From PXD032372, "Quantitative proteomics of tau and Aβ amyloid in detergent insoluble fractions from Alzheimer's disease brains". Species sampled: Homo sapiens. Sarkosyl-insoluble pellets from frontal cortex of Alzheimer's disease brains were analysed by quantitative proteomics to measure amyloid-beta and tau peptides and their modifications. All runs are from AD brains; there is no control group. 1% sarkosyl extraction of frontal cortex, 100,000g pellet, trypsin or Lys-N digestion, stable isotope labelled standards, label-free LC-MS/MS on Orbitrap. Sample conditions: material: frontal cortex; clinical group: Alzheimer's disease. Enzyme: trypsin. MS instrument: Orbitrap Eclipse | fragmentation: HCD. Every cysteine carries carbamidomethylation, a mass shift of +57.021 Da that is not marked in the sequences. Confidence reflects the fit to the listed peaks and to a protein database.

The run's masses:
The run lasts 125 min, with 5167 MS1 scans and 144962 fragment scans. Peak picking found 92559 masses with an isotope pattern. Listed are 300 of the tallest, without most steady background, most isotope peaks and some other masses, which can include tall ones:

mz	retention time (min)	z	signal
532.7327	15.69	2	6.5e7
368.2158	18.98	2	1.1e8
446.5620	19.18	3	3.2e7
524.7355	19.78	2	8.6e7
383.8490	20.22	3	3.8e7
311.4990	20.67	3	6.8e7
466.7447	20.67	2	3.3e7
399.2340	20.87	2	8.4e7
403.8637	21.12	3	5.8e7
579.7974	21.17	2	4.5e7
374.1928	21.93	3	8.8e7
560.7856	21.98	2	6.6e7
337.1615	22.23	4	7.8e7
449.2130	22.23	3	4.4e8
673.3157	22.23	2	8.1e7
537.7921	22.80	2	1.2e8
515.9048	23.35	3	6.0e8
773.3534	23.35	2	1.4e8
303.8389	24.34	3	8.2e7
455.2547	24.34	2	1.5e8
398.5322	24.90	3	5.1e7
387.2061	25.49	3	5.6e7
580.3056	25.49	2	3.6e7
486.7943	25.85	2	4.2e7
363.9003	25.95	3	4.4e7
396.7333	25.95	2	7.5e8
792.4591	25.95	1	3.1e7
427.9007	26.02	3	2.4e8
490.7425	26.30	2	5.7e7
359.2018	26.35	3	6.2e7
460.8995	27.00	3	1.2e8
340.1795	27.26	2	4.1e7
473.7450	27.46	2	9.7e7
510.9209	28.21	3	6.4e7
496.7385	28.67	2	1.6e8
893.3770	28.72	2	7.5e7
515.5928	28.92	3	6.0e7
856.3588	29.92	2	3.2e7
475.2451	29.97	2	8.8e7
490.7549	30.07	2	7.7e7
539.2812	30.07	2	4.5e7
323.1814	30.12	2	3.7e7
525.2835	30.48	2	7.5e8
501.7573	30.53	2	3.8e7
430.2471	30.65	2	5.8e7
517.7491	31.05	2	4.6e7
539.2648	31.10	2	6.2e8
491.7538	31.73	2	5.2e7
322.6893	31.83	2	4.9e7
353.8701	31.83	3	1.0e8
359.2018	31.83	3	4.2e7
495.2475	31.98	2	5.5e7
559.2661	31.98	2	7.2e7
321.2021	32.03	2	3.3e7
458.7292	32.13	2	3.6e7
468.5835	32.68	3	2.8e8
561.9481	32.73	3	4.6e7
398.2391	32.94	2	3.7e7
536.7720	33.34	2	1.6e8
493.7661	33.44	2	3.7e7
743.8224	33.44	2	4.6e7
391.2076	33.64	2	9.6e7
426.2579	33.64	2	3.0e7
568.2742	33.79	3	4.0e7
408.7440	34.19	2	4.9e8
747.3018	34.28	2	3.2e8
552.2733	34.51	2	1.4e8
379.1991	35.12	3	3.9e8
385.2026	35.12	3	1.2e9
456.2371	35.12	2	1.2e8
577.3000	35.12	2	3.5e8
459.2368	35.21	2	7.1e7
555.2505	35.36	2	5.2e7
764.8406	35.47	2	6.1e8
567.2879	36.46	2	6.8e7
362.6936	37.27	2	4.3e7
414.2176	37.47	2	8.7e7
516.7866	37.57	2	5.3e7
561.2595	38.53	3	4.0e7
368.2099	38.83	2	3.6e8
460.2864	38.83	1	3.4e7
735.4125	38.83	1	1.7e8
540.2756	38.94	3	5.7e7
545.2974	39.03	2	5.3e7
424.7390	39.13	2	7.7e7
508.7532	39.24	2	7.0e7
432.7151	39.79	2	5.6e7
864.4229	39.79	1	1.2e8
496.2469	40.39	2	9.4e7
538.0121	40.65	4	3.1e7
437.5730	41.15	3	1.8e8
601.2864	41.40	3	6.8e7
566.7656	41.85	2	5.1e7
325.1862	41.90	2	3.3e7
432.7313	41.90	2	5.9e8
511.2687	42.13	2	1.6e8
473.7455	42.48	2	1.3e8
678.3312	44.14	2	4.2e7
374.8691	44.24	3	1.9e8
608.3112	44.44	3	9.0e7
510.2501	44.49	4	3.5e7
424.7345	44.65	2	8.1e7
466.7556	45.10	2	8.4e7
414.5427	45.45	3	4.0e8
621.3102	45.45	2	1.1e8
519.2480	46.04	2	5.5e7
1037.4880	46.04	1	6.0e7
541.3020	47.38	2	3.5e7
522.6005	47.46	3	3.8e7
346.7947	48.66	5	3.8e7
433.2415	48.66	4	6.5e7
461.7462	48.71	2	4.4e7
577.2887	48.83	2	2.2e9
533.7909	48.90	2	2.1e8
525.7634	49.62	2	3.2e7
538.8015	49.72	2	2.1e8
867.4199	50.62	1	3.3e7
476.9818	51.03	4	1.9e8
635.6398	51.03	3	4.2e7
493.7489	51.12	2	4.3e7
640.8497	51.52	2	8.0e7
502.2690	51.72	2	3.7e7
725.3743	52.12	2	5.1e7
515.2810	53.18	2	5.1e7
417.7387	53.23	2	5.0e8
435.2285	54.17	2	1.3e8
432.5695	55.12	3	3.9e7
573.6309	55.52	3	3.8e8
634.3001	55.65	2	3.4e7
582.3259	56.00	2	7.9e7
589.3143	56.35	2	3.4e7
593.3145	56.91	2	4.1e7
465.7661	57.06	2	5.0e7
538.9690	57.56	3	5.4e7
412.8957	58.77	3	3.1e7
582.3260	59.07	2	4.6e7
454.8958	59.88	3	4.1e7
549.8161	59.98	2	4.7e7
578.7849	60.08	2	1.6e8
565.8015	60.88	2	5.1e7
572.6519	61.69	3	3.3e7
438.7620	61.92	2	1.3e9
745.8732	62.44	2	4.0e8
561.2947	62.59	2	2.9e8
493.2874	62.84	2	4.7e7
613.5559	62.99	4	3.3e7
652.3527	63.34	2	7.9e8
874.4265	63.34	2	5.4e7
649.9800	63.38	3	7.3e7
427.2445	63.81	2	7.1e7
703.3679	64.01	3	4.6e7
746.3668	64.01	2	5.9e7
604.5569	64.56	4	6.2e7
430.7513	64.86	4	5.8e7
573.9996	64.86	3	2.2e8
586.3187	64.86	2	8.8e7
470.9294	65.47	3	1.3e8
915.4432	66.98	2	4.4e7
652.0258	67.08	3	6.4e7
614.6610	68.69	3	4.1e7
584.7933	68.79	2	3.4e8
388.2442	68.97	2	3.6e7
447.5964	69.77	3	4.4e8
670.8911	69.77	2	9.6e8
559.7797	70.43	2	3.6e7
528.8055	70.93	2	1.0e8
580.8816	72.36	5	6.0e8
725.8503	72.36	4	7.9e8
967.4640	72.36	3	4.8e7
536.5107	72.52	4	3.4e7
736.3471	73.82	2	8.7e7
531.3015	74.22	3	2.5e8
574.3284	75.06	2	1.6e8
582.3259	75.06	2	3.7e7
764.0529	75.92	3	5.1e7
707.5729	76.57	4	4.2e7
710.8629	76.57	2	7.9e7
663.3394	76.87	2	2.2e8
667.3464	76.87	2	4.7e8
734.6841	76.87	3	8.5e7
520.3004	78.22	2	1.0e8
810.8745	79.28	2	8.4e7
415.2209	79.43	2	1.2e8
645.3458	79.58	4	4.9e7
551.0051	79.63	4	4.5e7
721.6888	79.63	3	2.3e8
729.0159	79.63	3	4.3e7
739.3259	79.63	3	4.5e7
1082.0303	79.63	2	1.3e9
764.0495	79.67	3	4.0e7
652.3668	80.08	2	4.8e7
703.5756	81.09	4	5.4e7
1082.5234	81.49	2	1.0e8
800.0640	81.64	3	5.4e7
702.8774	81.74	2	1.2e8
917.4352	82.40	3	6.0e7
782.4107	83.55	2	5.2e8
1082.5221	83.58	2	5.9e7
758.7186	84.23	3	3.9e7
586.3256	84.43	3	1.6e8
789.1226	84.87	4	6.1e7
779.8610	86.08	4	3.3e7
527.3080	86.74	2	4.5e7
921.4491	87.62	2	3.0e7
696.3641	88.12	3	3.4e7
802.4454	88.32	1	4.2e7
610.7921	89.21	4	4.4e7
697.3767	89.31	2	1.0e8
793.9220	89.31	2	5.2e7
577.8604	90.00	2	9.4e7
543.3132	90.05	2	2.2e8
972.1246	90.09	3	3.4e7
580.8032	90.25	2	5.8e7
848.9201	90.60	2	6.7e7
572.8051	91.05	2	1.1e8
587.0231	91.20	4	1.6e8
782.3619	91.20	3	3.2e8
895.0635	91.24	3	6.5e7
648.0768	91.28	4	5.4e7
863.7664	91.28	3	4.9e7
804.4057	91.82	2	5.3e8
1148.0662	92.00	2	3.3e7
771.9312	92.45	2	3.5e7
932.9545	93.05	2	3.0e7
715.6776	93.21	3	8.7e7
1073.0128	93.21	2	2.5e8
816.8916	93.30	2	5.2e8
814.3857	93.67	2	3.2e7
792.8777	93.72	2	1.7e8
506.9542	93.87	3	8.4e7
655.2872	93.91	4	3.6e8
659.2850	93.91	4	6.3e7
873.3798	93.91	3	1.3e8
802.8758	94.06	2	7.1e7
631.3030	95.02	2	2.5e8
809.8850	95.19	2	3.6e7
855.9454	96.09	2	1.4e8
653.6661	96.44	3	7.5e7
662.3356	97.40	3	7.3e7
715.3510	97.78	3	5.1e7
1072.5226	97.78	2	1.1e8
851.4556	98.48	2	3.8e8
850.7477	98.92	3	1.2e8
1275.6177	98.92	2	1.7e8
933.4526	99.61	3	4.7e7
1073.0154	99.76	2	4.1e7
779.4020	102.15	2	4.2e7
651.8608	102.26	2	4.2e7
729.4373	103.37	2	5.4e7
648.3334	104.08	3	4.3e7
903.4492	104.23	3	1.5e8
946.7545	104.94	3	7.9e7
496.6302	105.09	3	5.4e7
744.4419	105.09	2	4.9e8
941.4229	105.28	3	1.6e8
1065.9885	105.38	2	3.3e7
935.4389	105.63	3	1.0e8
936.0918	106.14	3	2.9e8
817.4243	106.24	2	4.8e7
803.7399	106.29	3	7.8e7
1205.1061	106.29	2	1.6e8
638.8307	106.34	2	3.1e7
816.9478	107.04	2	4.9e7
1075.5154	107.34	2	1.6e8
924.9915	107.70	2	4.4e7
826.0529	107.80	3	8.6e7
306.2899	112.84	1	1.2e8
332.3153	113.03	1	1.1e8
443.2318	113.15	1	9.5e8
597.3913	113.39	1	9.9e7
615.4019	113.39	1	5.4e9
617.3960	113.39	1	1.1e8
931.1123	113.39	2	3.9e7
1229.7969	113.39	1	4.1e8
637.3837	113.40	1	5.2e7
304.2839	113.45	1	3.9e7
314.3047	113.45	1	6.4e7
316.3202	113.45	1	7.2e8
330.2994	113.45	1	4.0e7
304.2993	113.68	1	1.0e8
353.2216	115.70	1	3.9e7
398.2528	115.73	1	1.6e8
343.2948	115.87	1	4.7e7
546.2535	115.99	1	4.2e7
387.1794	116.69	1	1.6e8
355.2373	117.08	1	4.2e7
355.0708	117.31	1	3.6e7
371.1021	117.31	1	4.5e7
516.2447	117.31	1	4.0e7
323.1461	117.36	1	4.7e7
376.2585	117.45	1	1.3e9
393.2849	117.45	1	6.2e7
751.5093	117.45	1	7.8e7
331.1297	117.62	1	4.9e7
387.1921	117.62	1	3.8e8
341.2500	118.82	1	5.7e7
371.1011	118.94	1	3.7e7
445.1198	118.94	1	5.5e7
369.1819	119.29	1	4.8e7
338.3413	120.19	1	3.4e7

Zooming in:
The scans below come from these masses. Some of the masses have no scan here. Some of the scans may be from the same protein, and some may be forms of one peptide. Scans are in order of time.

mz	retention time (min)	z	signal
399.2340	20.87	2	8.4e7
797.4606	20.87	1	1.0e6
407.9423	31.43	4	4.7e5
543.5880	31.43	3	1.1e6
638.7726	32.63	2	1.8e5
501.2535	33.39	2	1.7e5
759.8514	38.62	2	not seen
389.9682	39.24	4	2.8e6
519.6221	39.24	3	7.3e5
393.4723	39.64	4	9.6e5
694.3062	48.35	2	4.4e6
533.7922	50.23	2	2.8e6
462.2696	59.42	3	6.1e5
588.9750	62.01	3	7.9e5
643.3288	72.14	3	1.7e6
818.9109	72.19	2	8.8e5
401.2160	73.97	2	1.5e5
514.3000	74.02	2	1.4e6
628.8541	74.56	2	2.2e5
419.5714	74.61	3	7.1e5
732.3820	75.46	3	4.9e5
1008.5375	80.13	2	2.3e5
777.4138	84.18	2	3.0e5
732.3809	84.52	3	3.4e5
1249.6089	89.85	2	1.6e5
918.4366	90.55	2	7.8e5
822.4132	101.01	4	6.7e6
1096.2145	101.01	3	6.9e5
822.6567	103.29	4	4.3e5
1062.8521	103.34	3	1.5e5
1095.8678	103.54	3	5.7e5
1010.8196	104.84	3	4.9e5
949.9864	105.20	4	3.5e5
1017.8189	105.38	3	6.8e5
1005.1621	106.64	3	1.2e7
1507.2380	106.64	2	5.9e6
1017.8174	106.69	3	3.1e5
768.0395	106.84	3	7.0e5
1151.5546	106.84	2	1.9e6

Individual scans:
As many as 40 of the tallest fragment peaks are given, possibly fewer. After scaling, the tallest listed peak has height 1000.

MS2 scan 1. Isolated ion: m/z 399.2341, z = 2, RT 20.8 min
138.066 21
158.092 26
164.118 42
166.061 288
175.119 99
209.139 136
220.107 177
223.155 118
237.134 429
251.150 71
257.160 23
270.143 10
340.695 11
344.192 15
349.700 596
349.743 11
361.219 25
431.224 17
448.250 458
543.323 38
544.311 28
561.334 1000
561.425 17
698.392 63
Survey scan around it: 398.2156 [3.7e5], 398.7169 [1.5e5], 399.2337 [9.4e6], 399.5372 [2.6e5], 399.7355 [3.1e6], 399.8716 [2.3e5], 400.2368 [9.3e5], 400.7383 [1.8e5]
Top candidate: VHISSVR
How sure: 99%
Annotation: 158.092 = y1-NH3, 175.119 = y1, 209.139 = a2, 223.155 = int. HI-CO, 237.134 = b2, 251.150 = int. HI, 257.160 = y2-NH3, 340.695 = y6-H2O++, 344.192 = y3-NH3, 349.700 = y6++, 361.219 = y3, 431.224 = y4-NH3, 448.250 = y4, 543.323 = y5-H2O, 544.311 = y5-NH3, 561.334 = y5, 698.392 = y6

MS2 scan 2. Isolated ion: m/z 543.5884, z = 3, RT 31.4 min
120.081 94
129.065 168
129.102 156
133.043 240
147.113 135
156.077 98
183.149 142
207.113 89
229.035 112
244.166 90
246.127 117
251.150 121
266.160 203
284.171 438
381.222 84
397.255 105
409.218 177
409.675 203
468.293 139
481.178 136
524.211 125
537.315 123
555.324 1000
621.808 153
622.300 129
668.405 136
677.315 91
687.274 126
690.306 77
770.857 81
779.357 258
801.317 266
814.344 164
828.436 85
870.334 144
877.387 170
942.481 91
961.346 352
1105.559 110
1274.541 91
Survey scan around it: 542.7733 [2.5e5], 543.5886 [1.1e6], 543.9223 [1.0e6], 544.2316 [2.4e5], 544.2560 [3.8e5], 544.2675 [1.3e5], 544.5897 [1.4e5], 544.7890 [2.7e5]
Top candidate: AGEEHYNCISALHK
How sure: 99%
Annotation: 129.065 = b2, 129.102 = y1-H2O, 133.043 = immonium C(cam), 147.113 = y1, 251.150 = int. LH, 266.160 = y2-H2O, 284.171 = y2, 397.255 = y3, 409.218 = int. SALH, 468.293 = y4, 481.178 = b8++, 524.211 = b5, 537.315 = y5-H2O, 555.324 = y5, 621.808 = y10++, 668.405 = y6, 677.315 = y11-H2O++, 687.274 = b6, 779.357 = y13++, 801.317 = b7, 828.436 = y7, 942.481 = y8, 961.346 = b8, 1105.559 = y9

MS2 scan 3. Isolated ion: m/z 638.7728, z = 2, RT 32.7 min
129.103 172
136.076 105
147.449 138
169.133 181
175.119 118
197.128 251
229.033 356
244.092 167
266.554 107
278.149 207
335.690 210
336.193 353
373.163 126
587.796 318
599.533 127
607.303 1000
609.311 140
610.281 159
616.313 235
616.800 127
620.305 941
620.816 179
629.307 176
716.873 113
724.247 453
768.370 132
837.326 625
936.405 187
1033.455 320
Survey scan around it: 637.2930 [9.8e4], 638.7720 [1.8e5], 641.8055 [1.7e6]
Top candidate: ENPVINDCCR
How sure: 99%
Annotation: 175.119 = y1, 244.092 = b2, 724.247 = y5, 837.326 = y6, 936.405 = y7, 1033.455 = y8

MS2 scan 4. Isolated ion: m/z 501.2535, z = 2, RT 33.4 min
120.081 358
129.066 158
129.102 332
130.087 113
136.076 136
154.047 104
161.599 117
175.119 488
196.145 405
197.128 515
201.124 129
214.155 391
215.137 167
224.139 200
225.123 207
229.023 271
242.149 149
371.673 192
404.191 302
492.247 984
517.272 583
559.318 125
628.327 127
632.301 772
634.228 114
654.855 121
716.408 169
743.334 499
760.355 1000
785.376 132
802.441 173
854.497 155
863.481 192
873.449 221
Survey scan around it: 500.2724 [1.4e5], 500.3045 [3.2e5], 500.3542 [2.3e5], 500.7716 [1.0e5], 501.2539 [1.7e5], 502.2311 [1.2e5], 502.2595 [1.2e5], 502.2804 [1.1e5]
Top candidate: QLQDLNDR
How sure: 99%
Annotation: 175.119 = y1, 214.155 = a2, 224.139 = b2-H2O, 225.123 = b2-NH3, 242.149 = b2, 371.673 = y6-H2O++, 404.191 = y3, 492.247 = prec-H2O++, 517.272 = y4, 632.301 = y5, 743.334 = y6-NH3, 760.355 = y6, 873.449 = y7

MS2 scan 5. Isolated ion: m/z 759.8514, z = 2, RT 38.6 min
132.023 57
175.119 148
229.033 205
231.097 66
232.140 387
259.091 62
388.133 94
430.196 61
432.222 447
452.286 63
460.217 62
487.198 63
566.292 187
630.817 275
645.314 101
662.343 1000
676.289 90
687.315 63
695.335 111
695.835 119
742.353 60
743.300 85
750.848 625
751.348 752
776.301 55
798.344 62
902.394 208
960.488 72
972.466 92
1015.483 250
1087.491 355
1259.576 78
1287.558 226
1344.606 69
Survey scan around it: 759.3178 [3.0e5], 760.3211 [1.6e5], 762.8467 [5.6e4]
Top candidate: EEEVLSREDAEGR
How sure: 99%
Annotation: 175.119 = y1, 231.097 = a2, 232.140 = y2, 259.091 = b2, 388.133 = b3, 432.222 = y4, 460.217 = y8++, 487.198 = b4, 566.292 = y10++, 630.817 = y11++, 676.289 = y6, 687.315 = b6, 695.335 = y12++, 695.835 = y12++ isotope, 750.848 = prec-H2O++, 751.348 = prec-NH3++, 902.394 = y8-NH3, 972.466 = b8, 1015.483 = y9-NH3, 1087.491 = b9, 1259.576 = a11, 1287.558 = b11, 1344.606 = b12

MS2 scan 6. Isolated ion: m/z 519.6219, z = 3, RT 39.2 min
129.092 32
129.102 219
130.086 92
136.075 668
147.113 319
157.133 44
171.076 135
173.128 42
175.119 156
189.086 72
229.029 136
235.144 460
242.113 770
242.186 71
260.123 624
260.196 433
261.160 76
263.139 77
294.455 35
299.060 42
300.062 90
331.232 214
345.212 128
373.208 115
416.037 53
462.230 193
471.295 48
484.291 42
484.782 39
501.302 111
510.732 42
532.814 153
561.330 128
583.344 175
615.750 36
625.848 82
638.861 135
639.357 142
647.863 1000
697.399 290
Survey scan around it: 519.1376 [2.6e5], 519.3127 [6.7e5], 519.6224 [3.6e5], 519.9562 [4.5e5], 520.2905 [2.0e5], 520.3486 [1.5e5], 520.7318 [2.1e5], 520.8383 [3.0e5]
Top candidate: YVETPR(me)VHISSVR
How sure: 85%
Close rivals: anything else (prob. 15%)
Annotation: 136.075 = immonium Y, 175.119 = y1, 235.144 = a2, 263.139 = b2, 484.291 = y8++, 532.814 = y9++, 561.330 = y5, 583.344 = y10++, 638.861 = y11-H2O++, 639.357 = y11-NH3++, 647.863 = y11++, 697.399 = y12++

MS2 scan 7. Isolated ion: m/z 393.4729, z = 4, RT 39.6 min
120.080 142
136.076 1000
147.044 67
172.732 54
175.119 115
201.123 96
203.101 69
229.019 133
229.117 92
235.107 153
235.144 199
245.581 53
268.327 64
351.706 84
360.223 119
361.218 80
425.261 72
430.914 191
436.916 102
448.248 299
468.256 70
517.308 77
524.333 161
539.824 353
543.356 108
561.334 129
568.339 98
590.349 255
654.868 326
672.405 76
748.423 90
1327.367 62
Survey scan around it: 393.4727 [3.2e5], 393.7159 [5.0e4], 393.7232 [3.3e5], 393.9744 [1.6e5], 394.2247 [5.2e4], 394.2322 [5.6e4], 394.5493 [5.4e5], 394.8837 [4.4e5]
Compared with scan 6, this peptide measures about 14.02 Da heavier. The peaks in common include that scan's y1 and y5. Moved by the same mass, divided by the ion's charge: that scan's y9++ to 539.824, y10++ to 590.349, y11++ to 654.868.
Top candidate: YVETPR(me2)VHISSVR
How sure: 85%
Close rivals: anything else (prob. 15%)
Annotation: 136.076 = immonium Y, 175.119 = y1, 201.123 = int. IS, 229.117 = int. VE, 235.144 = a2, 360.223 = y9+++, 361.218 = y3, 436.916 = y11+++, 448.248 = y4, 539.824 = y9++, 561.334 = y5, 590.349 = y10++, 654.868 = y11++

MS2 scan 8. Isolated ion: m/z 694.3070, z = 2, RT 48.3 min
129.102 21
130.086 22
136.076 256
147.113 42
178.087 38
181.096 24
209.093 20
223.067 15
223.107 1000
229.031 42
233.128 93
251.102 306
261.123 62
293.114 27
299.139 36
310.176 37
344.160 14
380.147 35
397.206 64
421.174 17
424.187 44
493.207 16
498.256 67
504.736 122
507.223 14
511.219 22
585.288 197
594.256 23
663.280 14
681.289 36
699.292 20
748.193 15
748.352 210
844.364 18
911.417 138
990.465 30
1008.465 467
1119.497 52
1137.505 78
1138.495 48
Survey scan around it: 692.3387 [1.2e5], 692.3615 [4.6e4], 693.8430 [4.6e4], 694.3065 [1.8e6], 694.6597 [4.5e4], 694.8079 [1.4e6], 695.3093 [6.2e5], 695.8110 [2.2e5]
Top candidate: SYEPYYSTSYK
How sure: 99%
Annotation: 129.102 = y1-H2O, 130.086 = y1-NH3, 136.076 = immonium Y, 147.113 = y1, 223.107 = a2, 233.128 = int. PY-CO, 251.102 = b2, 261.123 = int. PY, 293.114 = int. YE, 310.176 = y2, 380.147 = b3, 397.206 = y3, 424.187 = int. PYY, 498.256 = y4, 504.736 = y8++, 511.219 = int. PYYS, 585.288 = y5, 748.352 = y6, 911.417 = y7, 990.465 = y8-H2O, 1008.465 = y8, 1119.497 = y9-H2O, 1137.505 = y9

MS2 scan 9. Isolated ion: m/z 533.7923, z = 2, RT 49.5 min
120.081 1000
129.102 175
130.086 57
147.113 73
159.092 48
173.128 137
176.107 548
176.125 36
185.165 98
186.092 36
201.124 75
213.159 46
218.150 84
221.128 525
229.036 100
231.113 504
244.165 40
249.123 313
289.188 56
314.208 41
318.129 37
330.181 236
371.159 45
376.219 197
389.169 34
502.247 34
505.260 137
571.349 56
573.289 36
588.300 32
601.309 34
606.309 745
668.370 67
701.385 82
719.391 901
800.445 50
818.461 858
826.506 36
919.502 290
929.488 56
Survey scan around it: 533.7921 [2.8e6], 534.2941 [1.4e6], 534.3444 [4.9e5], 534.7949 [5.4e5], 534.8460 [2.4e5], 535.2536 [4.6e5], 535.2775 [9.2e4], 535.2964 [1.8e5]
Top candidate: FTVLTESAAK
How sure: 99%
Annotation: 120.081 = immonium F, 129.102 = y1-H2O, 130.086 = y1-NH3, 147.113 = y1, 185.165 = int. VL-CO, 201.124 = y2-NH3, 213.159 = int. VL, 218.150 = y2, 221.128 = a2, 231.113 = b2-H2O, 249.123 = b2, 289.188 = y3, 314.208 = int. TVL, 318.129 = int. TES, 330.181 = b3-H2O, 376.219 = y4, 389.169 = int. TESA, 505.260 = y5, 588.300 = y6-H2O, 606.309 = y6, 701.385 = y7-H2O, 719.391 = y7, 800.445 = y8-H2O, 818.461 = y8, 919.502 = y9

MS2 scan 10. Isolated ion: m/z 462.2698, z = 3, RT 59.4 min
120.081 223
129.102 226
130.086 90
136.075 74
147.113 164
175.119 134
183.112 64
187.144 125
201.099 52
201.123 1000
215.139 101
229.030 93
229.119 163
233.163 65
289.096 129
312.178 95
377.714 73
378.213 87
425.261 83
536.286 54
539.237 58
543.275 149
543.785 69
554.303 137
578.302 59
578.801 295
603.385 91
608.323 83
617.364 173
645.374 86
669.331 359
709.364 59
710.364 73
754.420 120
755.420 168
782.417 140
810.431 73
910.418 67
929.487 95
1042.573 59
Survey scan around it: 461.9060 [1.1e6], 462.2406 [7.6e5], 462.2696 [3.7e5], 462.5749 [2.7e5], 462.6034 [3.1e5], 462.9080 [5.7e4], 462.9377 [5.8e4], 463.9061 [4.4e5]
Top candidate: KTILFIDEIHR
How sure: 99%
Annotation: 120.081 = immonium F, 175.119 = y1, 312.178 = y2, 425.261 = y3, 554.303 = y4, 603.385 = b5, 669.331 = y5, 782.417 = y6, 929.487 = y7, 1042.573 = y8

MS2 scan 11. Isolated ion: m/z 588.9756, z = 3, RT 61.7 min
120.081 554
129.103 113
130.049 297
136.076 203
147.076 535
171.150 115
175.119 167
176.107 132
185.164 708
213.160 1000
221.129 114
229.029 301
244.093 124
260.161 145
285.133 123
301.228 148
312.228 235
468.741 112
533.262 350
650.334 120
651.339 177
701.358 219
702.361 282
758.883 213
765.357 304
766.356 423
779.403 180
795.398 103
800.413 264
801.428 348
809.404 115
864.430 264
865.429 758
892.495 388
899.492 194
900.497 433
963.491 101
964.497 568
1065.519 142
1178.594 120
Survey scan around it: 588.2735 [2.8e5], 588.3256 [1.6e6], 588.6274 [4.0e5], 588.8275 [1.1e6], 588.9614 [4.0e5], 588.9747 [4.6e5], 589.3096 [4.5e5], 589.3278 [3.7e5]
Top candidate: KVHEEEIAELQAQIQ
How sure: 90%
Annotation: 130.049 = y1-NH3, 147.076 = y1, 260.161 = y2, 468.741 = b8++, 533.262 = b9++, 1065.519 = b9, 1178.594 = b10

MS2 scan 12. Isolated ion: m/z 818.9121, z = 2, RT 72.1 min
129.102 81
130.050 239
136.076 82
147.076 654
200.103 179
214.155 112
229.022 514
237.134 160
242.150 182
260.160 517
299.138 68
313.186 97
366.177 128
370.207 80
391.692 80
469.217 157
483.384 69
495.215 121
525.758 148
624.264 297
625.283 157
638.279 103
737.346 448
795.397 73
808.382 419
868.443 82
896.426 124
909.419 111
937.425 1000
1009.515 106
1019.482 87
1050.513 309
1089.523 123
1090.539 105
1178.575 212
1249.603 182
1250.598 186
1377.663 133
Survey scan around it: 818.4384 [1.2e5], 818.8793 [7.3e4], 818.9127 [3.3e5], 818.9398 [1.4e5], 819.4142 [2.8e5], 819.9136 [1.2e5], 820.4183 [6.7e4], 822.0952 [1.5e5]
Compared with scan 11, this peptide measures about 128.10 Da lighter. The peaks in common include that scan's y1 and y2. Shifted by that mass, divided by the ion's charge: that scan's b9 to 937.425 (b8 here), b9++ to 469.217 (b8++ here), b10 to 1050.513 (b9 here).
Top candidate: VHEEEIAELQAQIQ
How sure: 99%
Annotation: 130.050 = y1-NH3, 147.076 = y1, 200.103 = int. QA, 237.134 = b2, 242.150 = y2-H2O, 260.160 = y2, 313.186 = int. LQA, 366.177 = b3, 370.207 = y3-H2O, 469.217 = b8++, 495.215 = b4, 525.758 = b9++, 624.264 = b5, 737.346 = b6, 808.382 = b7, 937.425 = b8, 1050.513 = b9, 1178.575 = b10, 1249.603 = b11, 1250.598 = b11 isotope, 1377.663 = b12

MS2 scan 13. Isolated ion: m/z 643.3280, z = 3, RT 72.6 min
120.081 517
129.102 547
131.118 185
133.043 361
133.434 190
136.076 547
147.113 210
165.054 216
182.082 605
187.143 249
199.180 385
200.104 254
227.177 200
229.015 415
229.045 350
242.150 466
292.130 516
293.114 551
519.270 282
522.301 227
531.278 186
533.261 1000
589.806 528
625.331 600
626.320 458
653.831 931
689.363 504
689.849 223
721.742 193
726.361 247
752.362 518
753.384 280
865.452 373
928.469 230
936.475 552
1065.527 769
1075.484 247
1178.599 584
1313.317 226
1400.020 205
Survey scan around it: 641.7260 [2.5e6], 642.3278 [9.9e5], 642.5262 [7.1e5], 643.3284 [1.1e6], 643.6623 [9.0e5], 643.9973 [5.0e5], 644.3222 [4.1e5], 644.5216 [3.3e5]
Against scan 11, this peptide measures about 163.06 Da heavier. Shared peaks include scan 11's b9, b9++ and b10.
Top candidate: KVHEEEIAELQAQIQY
How sure: 99%
Annotation: 136.076 = immonium Y, 182.082 = y1, 200.104 = int. QA, 242.150 = int. LQ, 292.130 = y2-H2O, 293.114 = y2-NH3, 533.261 = b9++, 589.806 = b10++, 653.831 = b11++, 689.363 = b12++, 752.362 = b6, 753.384 = b13++, 865.452 = b7, 936.475 = b8, 1065.527 = b9, 1178.599 = b10

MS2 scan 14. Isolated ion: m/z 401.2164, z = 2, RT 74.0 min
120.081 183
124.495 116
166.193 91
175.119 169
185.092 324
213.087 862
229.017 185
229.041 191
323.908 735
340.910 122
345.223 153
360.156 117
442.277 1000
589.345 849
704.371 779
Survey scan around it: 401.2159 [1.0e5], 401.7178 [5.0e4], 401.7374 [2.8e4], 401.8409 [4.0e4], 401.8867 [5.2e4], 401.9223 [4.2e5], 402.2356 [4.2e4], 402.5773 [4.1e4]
Top candidate: PDFPVAR
How sure: 99%
Annotation: 120.081 = immonium F, 175.119 = y1, 185.092 = a2, 213.087 = b2, 345.223 = y3, 360.156 = b3, 442.277 = y4, 589.345 = y5, 704.371 = y6

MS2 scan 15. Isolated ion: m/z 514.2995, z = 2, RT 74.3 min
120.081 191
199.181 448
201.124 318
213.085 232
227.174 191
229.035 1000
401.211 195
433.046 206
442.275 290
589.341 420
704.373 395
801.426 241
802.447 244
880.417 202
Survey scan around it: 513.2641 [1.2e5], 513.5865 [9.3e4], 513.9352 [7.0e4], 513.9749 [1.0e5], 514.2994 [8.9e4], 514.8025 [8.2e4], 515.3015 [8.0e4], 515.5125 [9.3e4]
Relative to scan 14, this peptide measures about 226.17 Da heavier. Shared peaks include that scan's y4, y5 and y6.
Top candidate: LIPDFPVAR
How sure: 99%
Annotation: 120.081 = immonium F, 199.181 = a2, 213.085 = int. PD, 227.174 = b2, 401.211 = y7++, 442.275 = y4, 589.341 = y5, 704.373 = y6, 801.426 = y7

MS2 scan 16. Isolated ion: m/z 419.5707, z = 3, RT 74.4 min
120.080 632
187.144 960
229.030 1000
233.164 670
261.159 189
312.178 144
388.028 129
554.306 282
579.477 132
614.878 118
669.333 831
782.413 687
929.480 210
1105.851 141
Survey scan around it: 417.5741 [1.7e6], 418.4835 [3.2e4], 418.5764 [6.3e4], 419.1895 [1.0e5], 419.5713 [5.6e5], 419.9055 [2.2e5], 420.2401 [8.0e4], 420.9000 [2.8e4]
Relative to scan 10, the neutral mass is about 128.10 Da lighter. Shared peaks include scan 10's y2, y4, y5, y6 and y7.
Top candidate: TILFIDEIHR
How sure: 99%
Annotation: 120.080 = immonium F, 187.144 = a2, 233.164 = int. LF-CO, 261.159 = int. LF, 312.178 = y2, 554.306 = y4, 669.333 = y5, 782.413 = y6, 929.480 = y7

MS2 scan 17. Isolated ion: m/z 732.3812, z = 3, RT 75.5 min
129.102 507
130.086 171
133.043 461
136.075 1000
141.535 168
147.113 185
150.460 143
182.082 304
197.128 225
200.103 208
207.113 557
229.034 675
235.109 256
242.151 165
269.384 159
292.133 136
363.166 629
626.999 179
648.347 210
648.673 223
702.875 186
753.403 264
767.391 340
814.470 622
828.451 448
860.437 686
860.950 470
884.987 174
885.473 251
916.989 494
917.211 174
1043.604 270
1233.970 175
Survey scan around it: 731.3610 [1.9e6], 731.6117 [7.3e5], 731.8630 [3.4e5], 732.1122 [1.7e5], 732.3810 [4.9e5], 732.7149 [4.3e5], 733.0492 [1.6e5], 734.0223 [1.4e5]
Top candidate: YAQISVEM(ox)DVTKPDLSAALK
How sure: 90%
Annotation: 129.102 = y1-H2O, 130.086 = y1-NH3, 136.075 = immonium Y, 147.113 = y1, 200.103 = int. AQ, 207.113 = a2, 235.109 = b2, 242.151 = int. QI, 363.166 = b3, 702.875 = y13++, 767.391 = y14++, 814.470 = y8, 828.451 = y16-CH4SO++, 860.437 = y16++, 884.987 = y17-CH4SO++, 916.989 = y17++, 1043.604 = y10

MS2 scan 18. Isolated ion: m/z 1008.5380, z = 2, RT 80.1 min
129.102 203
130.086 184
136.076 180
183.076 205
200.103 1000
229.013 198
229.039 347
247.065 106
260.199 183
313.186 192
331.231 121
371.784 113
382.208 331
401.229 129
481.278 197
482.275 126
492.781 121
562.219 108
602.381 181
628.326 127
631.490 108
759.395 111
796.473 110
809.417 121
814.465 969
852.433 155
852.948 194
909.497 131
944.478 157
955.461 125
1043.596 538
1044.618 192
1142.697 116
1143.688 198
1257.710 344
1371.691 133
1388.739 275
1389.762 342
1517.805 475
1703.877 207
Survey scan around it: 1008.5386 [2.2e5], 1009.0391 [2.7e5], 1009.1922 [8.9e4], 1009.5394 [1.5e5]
Top candidate: AQISVEMDVTKPDLSAALK
How sure: 99%
Annotation: 129.102 = y1-H2O, 130.086 = y1-NH3, 183.076 = b2-NH3, 200.103 = b2, 260.199 = y2, 313.186 = b3, 331.231 = y3, 382.208 = b4-H2O, 481.278 = b5-H2O, 602.381 = y6, 628.326 = b6, 759.395 = y14++, 814.465 = y8, 852.433 = y16++, 955.461 = b9-H2O, 1043.596 = y10, 1142.697 = y11, 1257.710 = y12, 1388.739 = y13, 1517.805 = y14, 1703.877 = y16

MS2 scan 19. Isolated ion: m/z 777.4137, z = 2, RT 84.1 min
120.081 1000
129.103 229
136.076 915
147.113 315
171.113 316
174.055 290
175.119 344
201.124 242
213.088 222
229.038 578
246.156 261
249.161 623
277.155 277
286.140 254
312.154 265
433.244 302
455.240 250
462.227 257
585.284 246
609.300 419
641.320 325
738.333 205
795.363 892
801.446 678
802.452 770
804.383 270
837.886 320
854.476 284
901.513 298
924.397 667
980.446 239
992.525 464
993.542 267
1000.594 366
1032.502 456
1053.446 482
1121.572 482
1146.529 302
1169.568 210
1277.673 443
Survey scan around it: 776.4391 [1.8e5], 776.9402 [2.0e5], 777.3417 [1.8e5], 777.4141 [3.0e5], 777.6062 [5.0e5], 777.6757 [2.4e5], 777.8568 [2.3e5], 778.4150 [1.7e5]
Top candidate: YLK(fo)EYQDLLNVK
How sure: 40%
Close rivals: anything else (prob. 60%)
Annotation: 129.103 = y1-H2O, 136.076 = immonium Y, 147.113 = y1, 249.161 = a2, 277.155 = b2, 433.244 = b3, 1277.673 = y10

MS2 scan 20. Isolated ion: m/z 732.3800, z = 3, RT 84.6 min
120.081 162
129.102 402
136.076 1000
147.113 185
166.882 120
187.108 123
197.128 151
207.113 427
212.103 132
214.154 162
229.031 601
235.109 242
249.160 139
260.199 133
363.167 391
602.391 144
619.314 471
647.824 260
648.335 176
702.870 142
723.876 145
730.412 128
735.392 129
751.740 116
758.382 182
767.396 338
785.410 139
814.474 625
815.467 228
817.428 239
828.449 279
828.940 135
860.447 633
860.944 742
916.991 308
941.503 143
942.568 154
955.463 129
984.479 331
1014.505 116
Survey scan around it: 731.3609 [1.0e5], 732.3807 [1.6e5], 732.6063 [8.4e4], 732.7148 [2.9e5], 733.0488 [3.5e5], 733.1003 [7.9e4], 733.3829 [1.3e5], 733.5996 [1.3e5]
The same precursor as scan 17, but 9 min later. Recurring here: that scan's b2, b3, y1, y8, y13++, y14++, y16++ and y17++.
Top candidate: YAQISVEM(ox)DVTKPDLSAALK
How sure: 99%
Annotation: 129.102 = y1-H2O, 136.076 = immonium Y, 147.113 = y1, 187.108 = int. SV, 207.113 = a2, 235.109 = b2, 260.199 = y2, 363.167 = b3, 602.391 = y6, 702.870 = y13++, 758.382 = y14-H2O++, 767.396 = y14++, 814.474 = y8, 828.449 = y16-CH4SO++, 860.447 = y16++, 860.944 = y16++ isotope, 916.991 = y17++, 942.568 = y9

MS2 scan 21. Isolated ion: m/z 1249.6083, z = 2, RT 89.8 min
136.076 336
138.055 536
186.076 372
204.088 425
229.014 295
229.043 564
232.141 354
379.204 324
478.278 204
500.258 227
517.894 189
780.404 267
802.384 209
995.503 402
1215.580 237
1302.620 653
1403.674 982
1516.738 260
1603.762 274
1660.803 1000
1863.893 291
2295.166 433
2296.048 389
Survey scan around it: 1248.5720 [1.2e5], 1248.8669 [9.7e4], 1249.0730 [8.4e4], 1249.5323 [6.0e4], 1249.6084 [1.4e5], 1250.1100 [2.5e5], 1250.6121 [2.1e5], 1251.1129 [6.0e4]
Top candidate: LSFTSVGSITSGYSQSSQVFGR with O-linked sugar of composition HexNAc1 (+203.079 Da) (unlocalised)
How sure: 90%
Annotation: 136.076 = immonium Y, 138.055 = HexNAc fragment, 186.076 = HexNAc-H2O, 204.088 = HexNAc, 232.141 = y2, 379.204 = y3, 478.278 = y4, 780.404 = y7, 802.384 = y15++, 995.503 = y9, 1215.580 = y11, 1302.620 = y12, 1403.674 = y13, 1516.738 = y14, 1603.762 = y15, 1660.803 = y16, 2295.166 = Y0

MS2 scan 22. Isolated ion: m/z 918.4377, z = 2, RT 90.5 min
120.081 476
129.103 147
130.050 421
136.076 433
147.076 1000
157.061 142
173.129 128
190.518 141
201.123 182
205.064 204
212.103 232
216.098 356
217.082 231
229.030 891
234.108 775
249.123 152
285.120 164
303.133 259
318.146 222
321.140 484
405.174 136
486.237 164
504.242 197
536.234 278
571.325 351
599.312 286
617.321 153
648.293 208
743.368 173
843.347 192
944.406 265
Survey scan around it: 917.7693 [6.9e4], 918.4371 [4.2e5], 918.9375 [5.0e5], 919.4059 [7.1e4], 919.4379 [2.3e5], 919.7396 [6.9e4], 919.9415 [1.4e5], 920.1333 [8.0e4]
Top candidate: LSFTSVGSITSGYSQSSQ
How sure: 90%
Annotation: 120.081 = immonium F, 130.050 = y1-NH3, 136.076 = immonium Y, 147.076 = y1, 173.129 = a2, 201.123 = b2, 216.098 = y2-H2O, 217.082 = y2-NH3, 234.108 = y2, 249.123 = int. FT, 303.133 = y3-H2O, 321.140 = y3, 536.234 = y5, 843.347 = y8

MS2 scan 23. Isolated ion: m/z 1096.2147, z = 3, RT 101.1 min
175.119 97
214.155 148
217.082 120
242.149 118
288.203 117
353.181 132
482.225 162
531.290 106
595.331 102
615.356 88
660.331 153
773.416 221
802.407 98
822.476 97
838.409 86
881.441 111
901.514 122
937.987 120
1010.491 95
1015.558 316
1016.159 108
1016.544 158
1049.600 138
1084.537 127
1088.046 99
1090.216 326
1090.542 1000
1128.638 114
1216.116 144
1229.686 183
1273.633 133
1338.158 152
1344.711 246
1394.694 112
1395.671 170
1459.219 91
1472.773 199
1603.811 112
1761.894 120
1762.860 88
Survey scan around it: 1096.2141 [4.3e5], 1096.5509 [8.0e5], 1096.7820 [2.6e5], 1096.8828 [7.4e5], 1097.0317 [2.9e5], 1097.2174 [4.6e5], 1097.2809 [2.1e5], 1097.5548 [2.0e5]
Top candidate: QLQELEDKQNADISAMQDTINKLENELR
How sure: 99%
Annotation: 175.119 = y1, 214.155 = a2, 217.082 = int. DT, 242.149 = b2, 288.203 = y2, 353.181 = b3-NH3, 482.225 = b4-NH3, 531.290 = y4, 660.331 = y5, 773.416 = y6, 802.407 = y13++, 881.441 = y15++, 901.514 = y7, 937.987 = y16++, 1015.558 = y8, 1088.046 = y19++, 1090.216 = prec-H2O+++, 1090.542 = prec-NH3+++, 1128.638 = y9, 1216.116 = y21++, 1229.686 = y10, 1273.633 = y22++, 1338.158 = y23++, 1344.711 = y11, 1394.694 = y24++, 1459.219 = y25++, 1472.773 = y12, 1603.811 = y13, 1761.894 = y15

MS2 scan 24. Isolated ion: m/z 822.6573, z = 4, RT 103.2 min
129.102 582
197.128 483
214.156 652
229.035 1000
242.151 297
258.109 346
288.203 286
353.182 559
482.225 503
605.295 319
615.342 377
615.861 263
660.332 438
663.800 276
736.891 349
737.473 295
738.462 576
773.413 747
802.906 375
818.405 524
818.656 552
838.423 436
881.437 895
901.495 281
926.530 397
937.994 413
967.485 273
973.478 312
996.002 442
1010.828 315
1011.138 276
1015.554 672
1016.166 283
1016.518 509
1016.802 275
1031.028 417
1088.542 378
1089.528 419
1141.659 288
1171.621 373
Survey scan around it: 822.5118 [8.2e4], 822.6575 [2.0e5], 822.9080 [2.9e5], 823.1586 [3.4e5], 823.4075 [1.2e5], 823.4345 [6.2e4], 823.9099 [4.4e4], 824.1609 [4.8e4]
Against scan 23, this peptide measures about 0.98 Da heavier. The peaks in common include scan 23's b2, y2, y5, y6, y7, y8, y15++ and y16++. Moved by the same mass, divided by the ion's charge: scan 23's y19++ to 1088.542.
Top candidate: QLQELEDKQN(deam)ADISAMQDTINKLENELR
How sure: 70%
Close rivals: anything else (prob. 30%)
Annotation: 214.156 = a2, 242.151 = b2, 258.109 = int. QE, 288.203 = y2, 353.182 = b3-NH3, 482.225 = b4-NH3, 605.295 = b10-H2O++, 615.342 = y10++, 660.332 = y5, 736.891 = y12++, 773.413 = y6, 818.405 = prec-NH3++++, 818.656 = prec-NH3++++ isotope, 881.437 = y15++, 901.495 = y7, 937.994 = y16++, 967.485 = b8-NH3, 973.478 = y25+++, 1015.554 = y8, 1016.166 = y26+++, 1031.028 = y18++, 1088.542 = y19++

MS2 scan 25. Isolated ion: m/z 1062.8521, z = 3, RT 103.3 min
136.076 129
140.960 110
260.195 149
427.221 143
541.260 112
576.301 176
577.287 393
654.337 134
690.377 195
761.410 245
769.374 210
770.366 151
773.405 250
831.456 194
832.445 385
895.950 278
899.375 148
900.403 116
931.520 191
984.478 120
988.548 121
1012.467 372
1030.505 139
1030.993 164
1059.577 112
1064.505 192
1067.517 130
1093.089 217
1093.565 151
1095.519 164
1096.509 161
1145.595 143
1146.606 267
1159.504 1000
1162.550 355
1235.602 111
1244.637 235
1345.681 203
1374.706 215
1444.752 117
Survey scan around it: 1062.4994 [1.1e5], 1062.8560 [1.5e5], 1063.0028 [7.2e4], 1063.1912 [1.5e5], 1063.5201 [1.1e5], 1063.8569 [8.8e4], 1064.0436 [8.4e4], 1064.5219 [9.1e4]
Top candidate: RSYSSSSGSLM(ox)PSLENLDLSQVAAISN(deam)DLK
How sure: 85%
Close rivals: anything else (prob. 15%)
Annotation: 136.076 = immonium Y, 260.195 = y2, 427.221 = int. PSLE, 577.287 = y5, 690.377 = y6, 761.410 = y7, 832.445 = y8, 899.375 = b9, 931.520 = y9, 984.478 = a10, 1012.467 = b10, 1059.577 = y10, 1064.505 = b20++, 1095.519 = b11-CH4SO, 1146.606 = y11, 1159.504 = b11, 1374.706 = y13

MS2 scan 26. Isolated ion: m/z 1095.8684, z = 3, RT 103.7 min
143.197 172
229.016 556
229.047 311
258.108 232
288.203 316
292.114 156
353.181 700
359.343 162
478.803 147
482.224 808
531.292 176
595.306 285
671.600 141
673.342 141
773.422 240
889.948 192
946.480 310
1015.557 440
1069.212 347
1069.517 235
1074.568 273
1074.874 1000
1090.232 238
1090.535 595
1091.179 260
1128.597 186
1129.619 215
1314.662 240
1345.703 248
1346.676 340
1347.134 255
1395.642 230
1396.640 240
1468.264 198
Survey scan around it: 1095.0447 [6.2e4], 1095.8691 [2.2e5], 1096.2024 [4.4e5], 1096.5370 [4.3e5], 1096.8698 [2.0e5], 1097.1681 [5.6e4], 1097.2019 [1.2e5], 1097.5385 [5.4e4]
Relative to scan 23, this peptide measures about 1.04 Da lighter. Recurring here: that scan's y2, y4, y6 and y8.
Top candidate: (pyro)-QLQELEDKQNADISAM(ox)QDTINKLENELR
How sure: 90%
Annotation: 288.203 = y2, 353.181 = b3, 482.224 = b4, 531.292 = y4, 595.306 = b5, 773.422 = y6, 1015.557 = y8, 1395.642 = b12, 1396.640 = b12 isotope

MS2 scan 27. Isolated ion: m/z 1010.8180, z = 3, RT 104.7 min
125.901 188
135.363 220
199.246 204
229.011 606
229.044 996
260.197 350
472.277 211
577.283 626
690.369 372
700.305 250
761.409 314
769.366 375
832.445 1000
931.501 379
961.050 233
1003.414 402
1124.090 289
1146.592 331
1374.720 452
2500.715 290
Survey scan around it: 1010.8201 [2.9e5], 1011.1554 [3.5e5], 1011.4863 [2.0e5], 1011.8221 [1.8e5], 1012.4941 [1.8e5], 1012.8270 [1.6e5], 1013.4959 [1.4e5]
Compared with scan 25, this peptide measures about 156.10 Da lighter. The peaks in common include scan 25's y2, y5, y6, y7, y8, y9, y11 and y13. Moved by the same mass: scan 25's b11 to 1003.414 (b10 here).
Top candidate: SYSSSSGSLM(ox)PSLENLDLSQVAAISN(deam)DLK
How sure: 85%
Close rivals: anything else (prob. 15%)
Annotation: 260.197 = y2, 577.283 = y5, 690.369 = y6, 761.409 = y7, 832.445 = y8, 931.501 = y9, 1003.414 = b10, 1146.592 = y11, 1374.720 = y13

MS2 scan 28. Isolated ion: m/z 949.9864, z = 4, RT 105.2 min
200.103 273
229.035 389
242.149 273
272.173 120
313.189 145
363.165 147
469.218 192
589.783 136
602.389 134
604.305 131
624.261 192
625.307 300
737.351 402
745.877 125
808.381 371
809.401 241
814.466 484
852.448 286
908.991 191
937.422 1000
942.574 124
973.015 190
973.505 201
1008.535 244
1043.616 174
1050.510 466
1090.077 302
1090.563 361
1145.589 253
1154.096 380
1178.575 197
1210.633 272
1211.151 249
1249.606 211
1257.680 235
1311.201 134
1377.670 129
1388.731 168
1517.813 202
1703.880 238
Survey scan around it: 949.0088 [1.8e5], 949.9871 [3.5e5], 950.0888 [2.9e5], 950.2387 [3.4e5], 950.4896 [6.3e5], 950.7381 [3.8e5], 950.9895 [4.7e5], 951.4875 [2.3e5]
Against scan 18, this peptide measures about 1780.86 Da heavier. The peaks in common include that scan's y6, y8, y10, y13, y14, y16 and y16++.
Top candidate: VHEEEIAELQAQIQYAQISVEMDVTKPDLSAALK
How sure: 99%
Annotation: 200.103 = int. QA, 242.149 = int. LQ, 313.189 = int. LQA, 363.165 = int. QYA, 469.218 = b8++, 589.783 = b10++, 602.389 = y6, 624.261 = b5, 625.307 = b11++, 737.351 = b6, 745.877 = b13++, 808.381 = b7, 814.466 = y8, 852.448 = y16++, 908.991 = y17++, 937.422 = b8, 942.574 = y9, 973.015 = y18++, 1008.535 = y19++, 1043.616 = y10, 1050.510 = b9, 1090.077 = y20++, 1145.589 = y21-NH3++, 1154.096 = y21++, 1178.575 = b10, 1210.633 = y22++, 1249.606 = b11, 1377.670 = b12, 1388.731 = y13, 1517.813 = y14, 1703.880 = y16

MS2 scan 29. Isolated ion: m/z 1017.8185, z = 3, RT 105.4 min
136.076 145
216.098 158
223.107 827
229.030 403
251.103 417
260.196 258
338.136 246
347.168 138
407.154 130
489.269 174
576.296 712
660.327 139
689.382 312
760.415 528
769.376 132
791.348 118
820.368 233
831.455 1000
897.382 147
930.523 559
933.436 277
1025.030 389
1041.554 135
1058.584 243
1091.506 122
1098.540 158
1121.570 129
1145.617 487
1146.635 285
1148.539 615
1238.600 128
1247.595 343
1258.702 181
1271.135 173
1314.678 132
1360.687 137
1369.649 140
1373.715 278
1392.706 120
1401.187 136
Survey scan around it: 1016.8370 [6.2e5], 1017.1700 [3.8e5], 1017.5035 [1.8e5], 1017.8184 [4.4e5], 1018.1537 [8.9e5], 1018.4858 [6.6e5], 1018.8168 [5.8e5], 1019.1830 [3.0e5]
Top candidate: SYSSSSGSLM(ox)PSLENLDLSQVAAISNDLK and a sodium ion in place of a proton (+21.982 Da), position not fixed by the fragments
How sure: 90%
Annotation: 136.076 = immonium Y, 216.098 = int. SQ, 223.107 = a2, 251.103 = b2, 260.196 = y2, 338.136 = b3, 407.154 = b4-H2O, 489.269 = y4, 576.296 = y5, 689.382 = y6, 760.415 = y7, 831.455 = y8, 930.523 = y9, 1025.030 = y19++, 1041.554 = y10-NH3, 1058.584 = y10, 1098.540 = y20++, 1145.617 = y11, 1258.702 = y12, 1373.715 = y13, 1401.187 = y27++

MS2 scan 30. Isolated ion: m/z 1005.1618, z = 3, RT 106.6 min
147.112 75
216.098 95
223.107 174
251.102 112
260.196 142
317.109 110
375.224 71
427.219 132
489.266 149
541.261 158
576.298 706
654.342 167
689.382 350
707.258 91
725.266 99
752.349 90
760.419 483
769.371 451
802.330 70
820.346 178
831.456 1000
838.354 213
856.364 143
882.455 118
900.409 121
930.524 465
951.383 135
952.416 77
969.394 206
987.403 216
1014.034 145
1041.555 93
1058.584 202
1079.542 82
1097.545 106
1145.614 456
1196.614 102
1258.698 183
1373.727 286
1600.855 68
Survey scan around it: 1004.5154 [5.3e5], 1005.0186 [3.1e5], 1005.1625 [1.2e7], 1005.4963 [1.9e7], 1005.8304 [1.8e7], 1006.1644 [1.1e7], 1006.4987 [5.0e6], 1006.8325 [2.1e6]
Relative to scan 29, the neutral mass is about 37.97 Da lighter. The peaks in common include scan 29's y6, y7, y8, y9, y10, y11, y12 and y13.
Top candidate: SYSSSSGSLMPSLENLDLSQVAAISNDLK
How sure: 99%
Annotation: 147.112 = y1, 216.098 = int. SQ, 223.107 = a2, 251.102 = b2, 260.196 = y2, 317.109 = int. SND, 375.224 = y3, 427.219 = int. PSLE, 489.266 = y4, 541.261 = int. PSLEN, 576.298 = y5, 654.342 = int. PSLENL, 689.382 = y6, 725.266 = b8-H2O, 760.419 = y7, 831.456 = y8, 838.354 = b9-H2O, 856.364 = b9, 930.524 = y9, 969.394 = b10-H2O, 987.403 = b10, 1014.034 = y19++, 1041.555 = y10-NH3, 1058.584 = y10, 1145.614 = y11, 1258.698 = y12, 1373.727 = y13, 1600.855 = y15

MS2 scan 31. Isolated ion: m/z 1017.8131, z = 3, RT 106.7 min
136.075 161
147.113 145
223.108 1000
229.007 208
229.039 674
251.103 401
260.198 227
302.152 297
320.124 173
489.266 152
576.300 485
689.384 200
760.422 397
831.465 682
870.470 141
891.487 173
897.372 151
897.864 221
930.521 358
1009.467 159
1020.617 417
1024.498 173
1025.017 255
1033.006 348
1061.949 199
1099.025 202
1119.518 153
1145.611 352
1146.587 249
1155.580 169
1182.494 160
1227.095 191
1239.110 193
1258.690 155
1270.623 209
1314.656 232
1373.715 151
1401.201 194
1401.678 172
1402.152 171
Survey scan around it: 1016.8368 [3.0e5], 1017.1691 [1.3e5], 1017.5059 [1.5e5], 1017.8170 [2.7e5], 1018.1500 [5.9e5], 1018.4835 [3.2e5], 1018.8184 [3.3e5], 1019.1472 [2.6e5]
Relative to scan 30, this peptide measures about 37.95 Da heavier. Recurring here: scan 30's y5, y6, y7, y8, y9, y11, y12 and y13. Shifted by that mass, divided by the ion's charge: scan 30's y19++ to 1033.006.
Top candidate: SYSSSSGSLMPSLENLDLSQVAAISNDLK, carrying a potassium ion in place of a proton (+37.956 Da) at an undetermined site
How sure: 90%
Annotation: 136.075 = immonium Y, 147.113 = y1, 223.108 = a2, 251.103 = b2, 260.198 = y2, 320.124 = b3-H2O, 489.266 = y4, 576.300 = y5, 689.384 = y6, 760.422 = y7, 831.465 = y8, 930.521 = y9, 1024.498 = y19-NH3++, 1033.006 = y19++, 1145.611 = y11, 1227.095 = y23++, 1258.690 = y12, 1270.623 = y24++, 1373.715 = y13

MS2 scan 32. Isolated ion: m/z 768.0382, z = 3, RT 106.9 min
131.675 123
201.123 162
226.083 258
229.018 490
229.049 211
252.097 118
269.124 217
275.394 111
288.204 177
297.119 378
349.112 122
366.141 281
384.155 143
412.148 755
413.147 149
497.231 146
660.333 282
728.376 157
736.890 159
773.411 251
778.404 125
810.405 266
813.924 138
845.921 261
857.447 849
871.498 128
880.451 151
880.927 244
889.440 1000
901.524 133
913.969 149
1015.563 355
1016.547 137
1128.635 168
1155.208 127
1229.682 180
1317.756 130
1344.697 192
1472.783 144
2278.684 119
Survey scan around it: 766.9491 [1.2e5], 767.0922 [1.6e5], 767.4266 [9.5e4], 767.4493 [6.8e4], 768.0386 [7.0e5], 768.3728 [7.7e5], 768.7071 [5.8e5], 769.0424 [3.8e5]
Relative to scan 26, this peptide measures about 983.49 Da lighter. Shared peaks include scan 26's y2, y6 and y8. Moved by the same mass: that scan's b12 to 412.148 (b4 here).
Top candidate: (pyro)-QNADISAM(ox)QDTINKLENELR
How sure: 99%
Annotation: 201.123 = int. IS, 226.083 = b2, 269.124 = a3, 288.204 = y2, 297.119 = b3, 384.155 = a4, 412.148 = b4, 660.333 = y5, 728.376 = y12-NH3++, 736.890 = y12++, 773.411 = y6, 778.404 = y13-CH4SO++, 810.405 = y13++, 813.924 = y14-CH4SO++, 845.921 = y14++, 857.447 = y15-CH4SO++, 880.451 = y15-H2O++, 880.927 = y15-NH3++, 889.440 = y15++, 901.524 = y7, 1015.563 = y8, 1128.635 = y9, 1229.682 = y10, 1344.697 = y11, 1472.783 = y12

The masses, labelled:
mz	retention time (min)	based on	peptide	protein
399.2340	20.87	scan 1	VHISSVR	NEFL
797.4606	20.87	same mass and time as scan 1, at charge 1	VHISSVR	NEFL
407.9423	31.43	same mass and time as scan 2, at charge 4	AGEEHYNCISALHK	WRNIP1
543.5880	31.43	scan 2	AGEEHYNCISALHK	WRNIP1
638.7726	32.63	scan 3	ENPVINDCCR	TCAF1
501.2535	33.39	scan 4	QLQDLNDR	NEFL
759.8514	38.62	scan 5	EEEVLSREDAEGR	NEFL
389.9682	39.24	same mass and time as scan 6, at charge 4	YVETPR(me)VHISSVR	NEFL
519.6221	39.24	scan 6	YVETPR(me)VHISSVR	NEFL
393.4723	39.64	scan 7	YVETPR(me2)VHISSVR	NEFL
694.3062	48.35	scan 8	SYEPYYSTSYK	NEFL
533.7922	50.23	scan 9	FTVLTESAAK	NEFL
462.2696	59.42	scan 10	KTILFIDEIHR	WRNIP1
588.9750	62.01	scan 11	KVHEEEIAELQAQIQ	NEFL
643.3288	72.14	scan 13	KVHEEEIAELQAQIQY	NEFL
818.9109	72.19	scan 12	VHEEEIAELQAQIQ	NEFL
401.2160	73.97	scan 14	PDFPVAR	WRNIP1
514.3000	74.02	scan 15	LIPDFPVAR	WRNIP1
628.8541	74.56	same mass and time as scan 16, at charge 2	TILFIDEIHR	WRNIP1
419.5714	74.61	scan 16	TILFIDEIHR	WRNIP1
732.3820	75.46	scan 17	YAQISVEM(ox)DVTKPDLSAALK	NEFL
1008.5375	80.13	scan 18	AQISVEMDVTKPDLSAALK	NEFL
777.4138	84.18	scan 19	YLK(fo)EYQDLLNVK (only a guess)	NEFL, if the peptide is right
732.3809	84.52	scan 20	YAQISVEM(ox)DVTKPDLSAALK	NEFL
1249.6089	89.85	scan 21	LSFTSVGSITSGYSQSSQVFGR with O-linked sugar of composition HexNAc1 (+203.079 Da) (unlocalised)	NEFL
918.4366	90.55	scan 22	LSFTSVGSITSGYSQSSQ	NEFL
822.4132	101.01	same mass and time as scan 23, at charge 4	QLQELEDKQNADISAMQDTINKLENELR	NEFL
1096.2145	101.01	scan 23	QLQELEDKQNADISAMQDTINKLENELR	NEFL
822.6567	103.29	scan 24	QLQELEDKQN(deam)ADISAMQDTINKLENELR (uncertain)	NEFL, if the peptide is right
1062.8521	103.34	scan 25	RSYSSSSGSLM(ox)PSLENLDLSQVAAISN(deam)DLK	NEFL
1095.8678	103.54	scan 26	(pyro)-QLQELEDKQNADISAM(ox)QDTINKLENELR	NEFL
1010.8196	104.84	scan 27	SYSSSSGSLM(ox)PSLENLDLSQVAAISN(deam)DLK	NEFL
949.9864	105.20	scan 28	VHEEEIAELQAQIQYAQISVEMDVTKPDLSAALK	NEFL
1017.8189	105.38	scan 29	SYSSSSGSLM(ox)PSLENLDLSQVAAISNDLK, carrying a sodium ion in place of a proton (+21.982 Da) at an undetermined site	NEFL
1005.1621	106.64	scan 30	SYSSSSGSLMPSLENLDLSQVAAISNDLK	NEFL
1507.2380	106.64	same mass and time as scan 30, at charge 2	SYSSSSGSLMPSLENLDLSQVAAISNDLK	NEFL
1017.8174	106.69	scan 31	SYSSSSGSLMPSLENLDLSQVAAISNDLK and a potassium ion in place of a proton (+37.956 Da), position not fixed by the fragments	NEFL
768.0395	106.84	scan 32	(pyro)-QNADISAM(ox)QDTINKLENELR	NEFL
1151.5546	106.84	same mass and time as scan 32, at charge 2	(pyro)-QNADISAM(ox)QDTINKLENELR	NEFL

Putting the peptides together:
- Scans 1, 4, 5, 6, 7, 8, 9, 11, 12, 13, 17, 18, 20, 21, 22, 23, 25, 26, 27, 28, 29, 30, 31 and 32: 18 peptides of Neurofilament light polypeptide (NEFL, P07196). These scans cover residues 5-15, 18-30, 55-84, 93-100, 179-191, 225-259, 284-293, 332-359 and 400-421 of its 543 residues. Scans 19 and 24 may belong here too.
- Scans 2, 10, 14, 15 and 16: 5 peptides of ATPase WRNIP1 (WRNIP1, Q96S55). These scans cover residues 122-130, 322-332 and 495-508 of its 665 residues.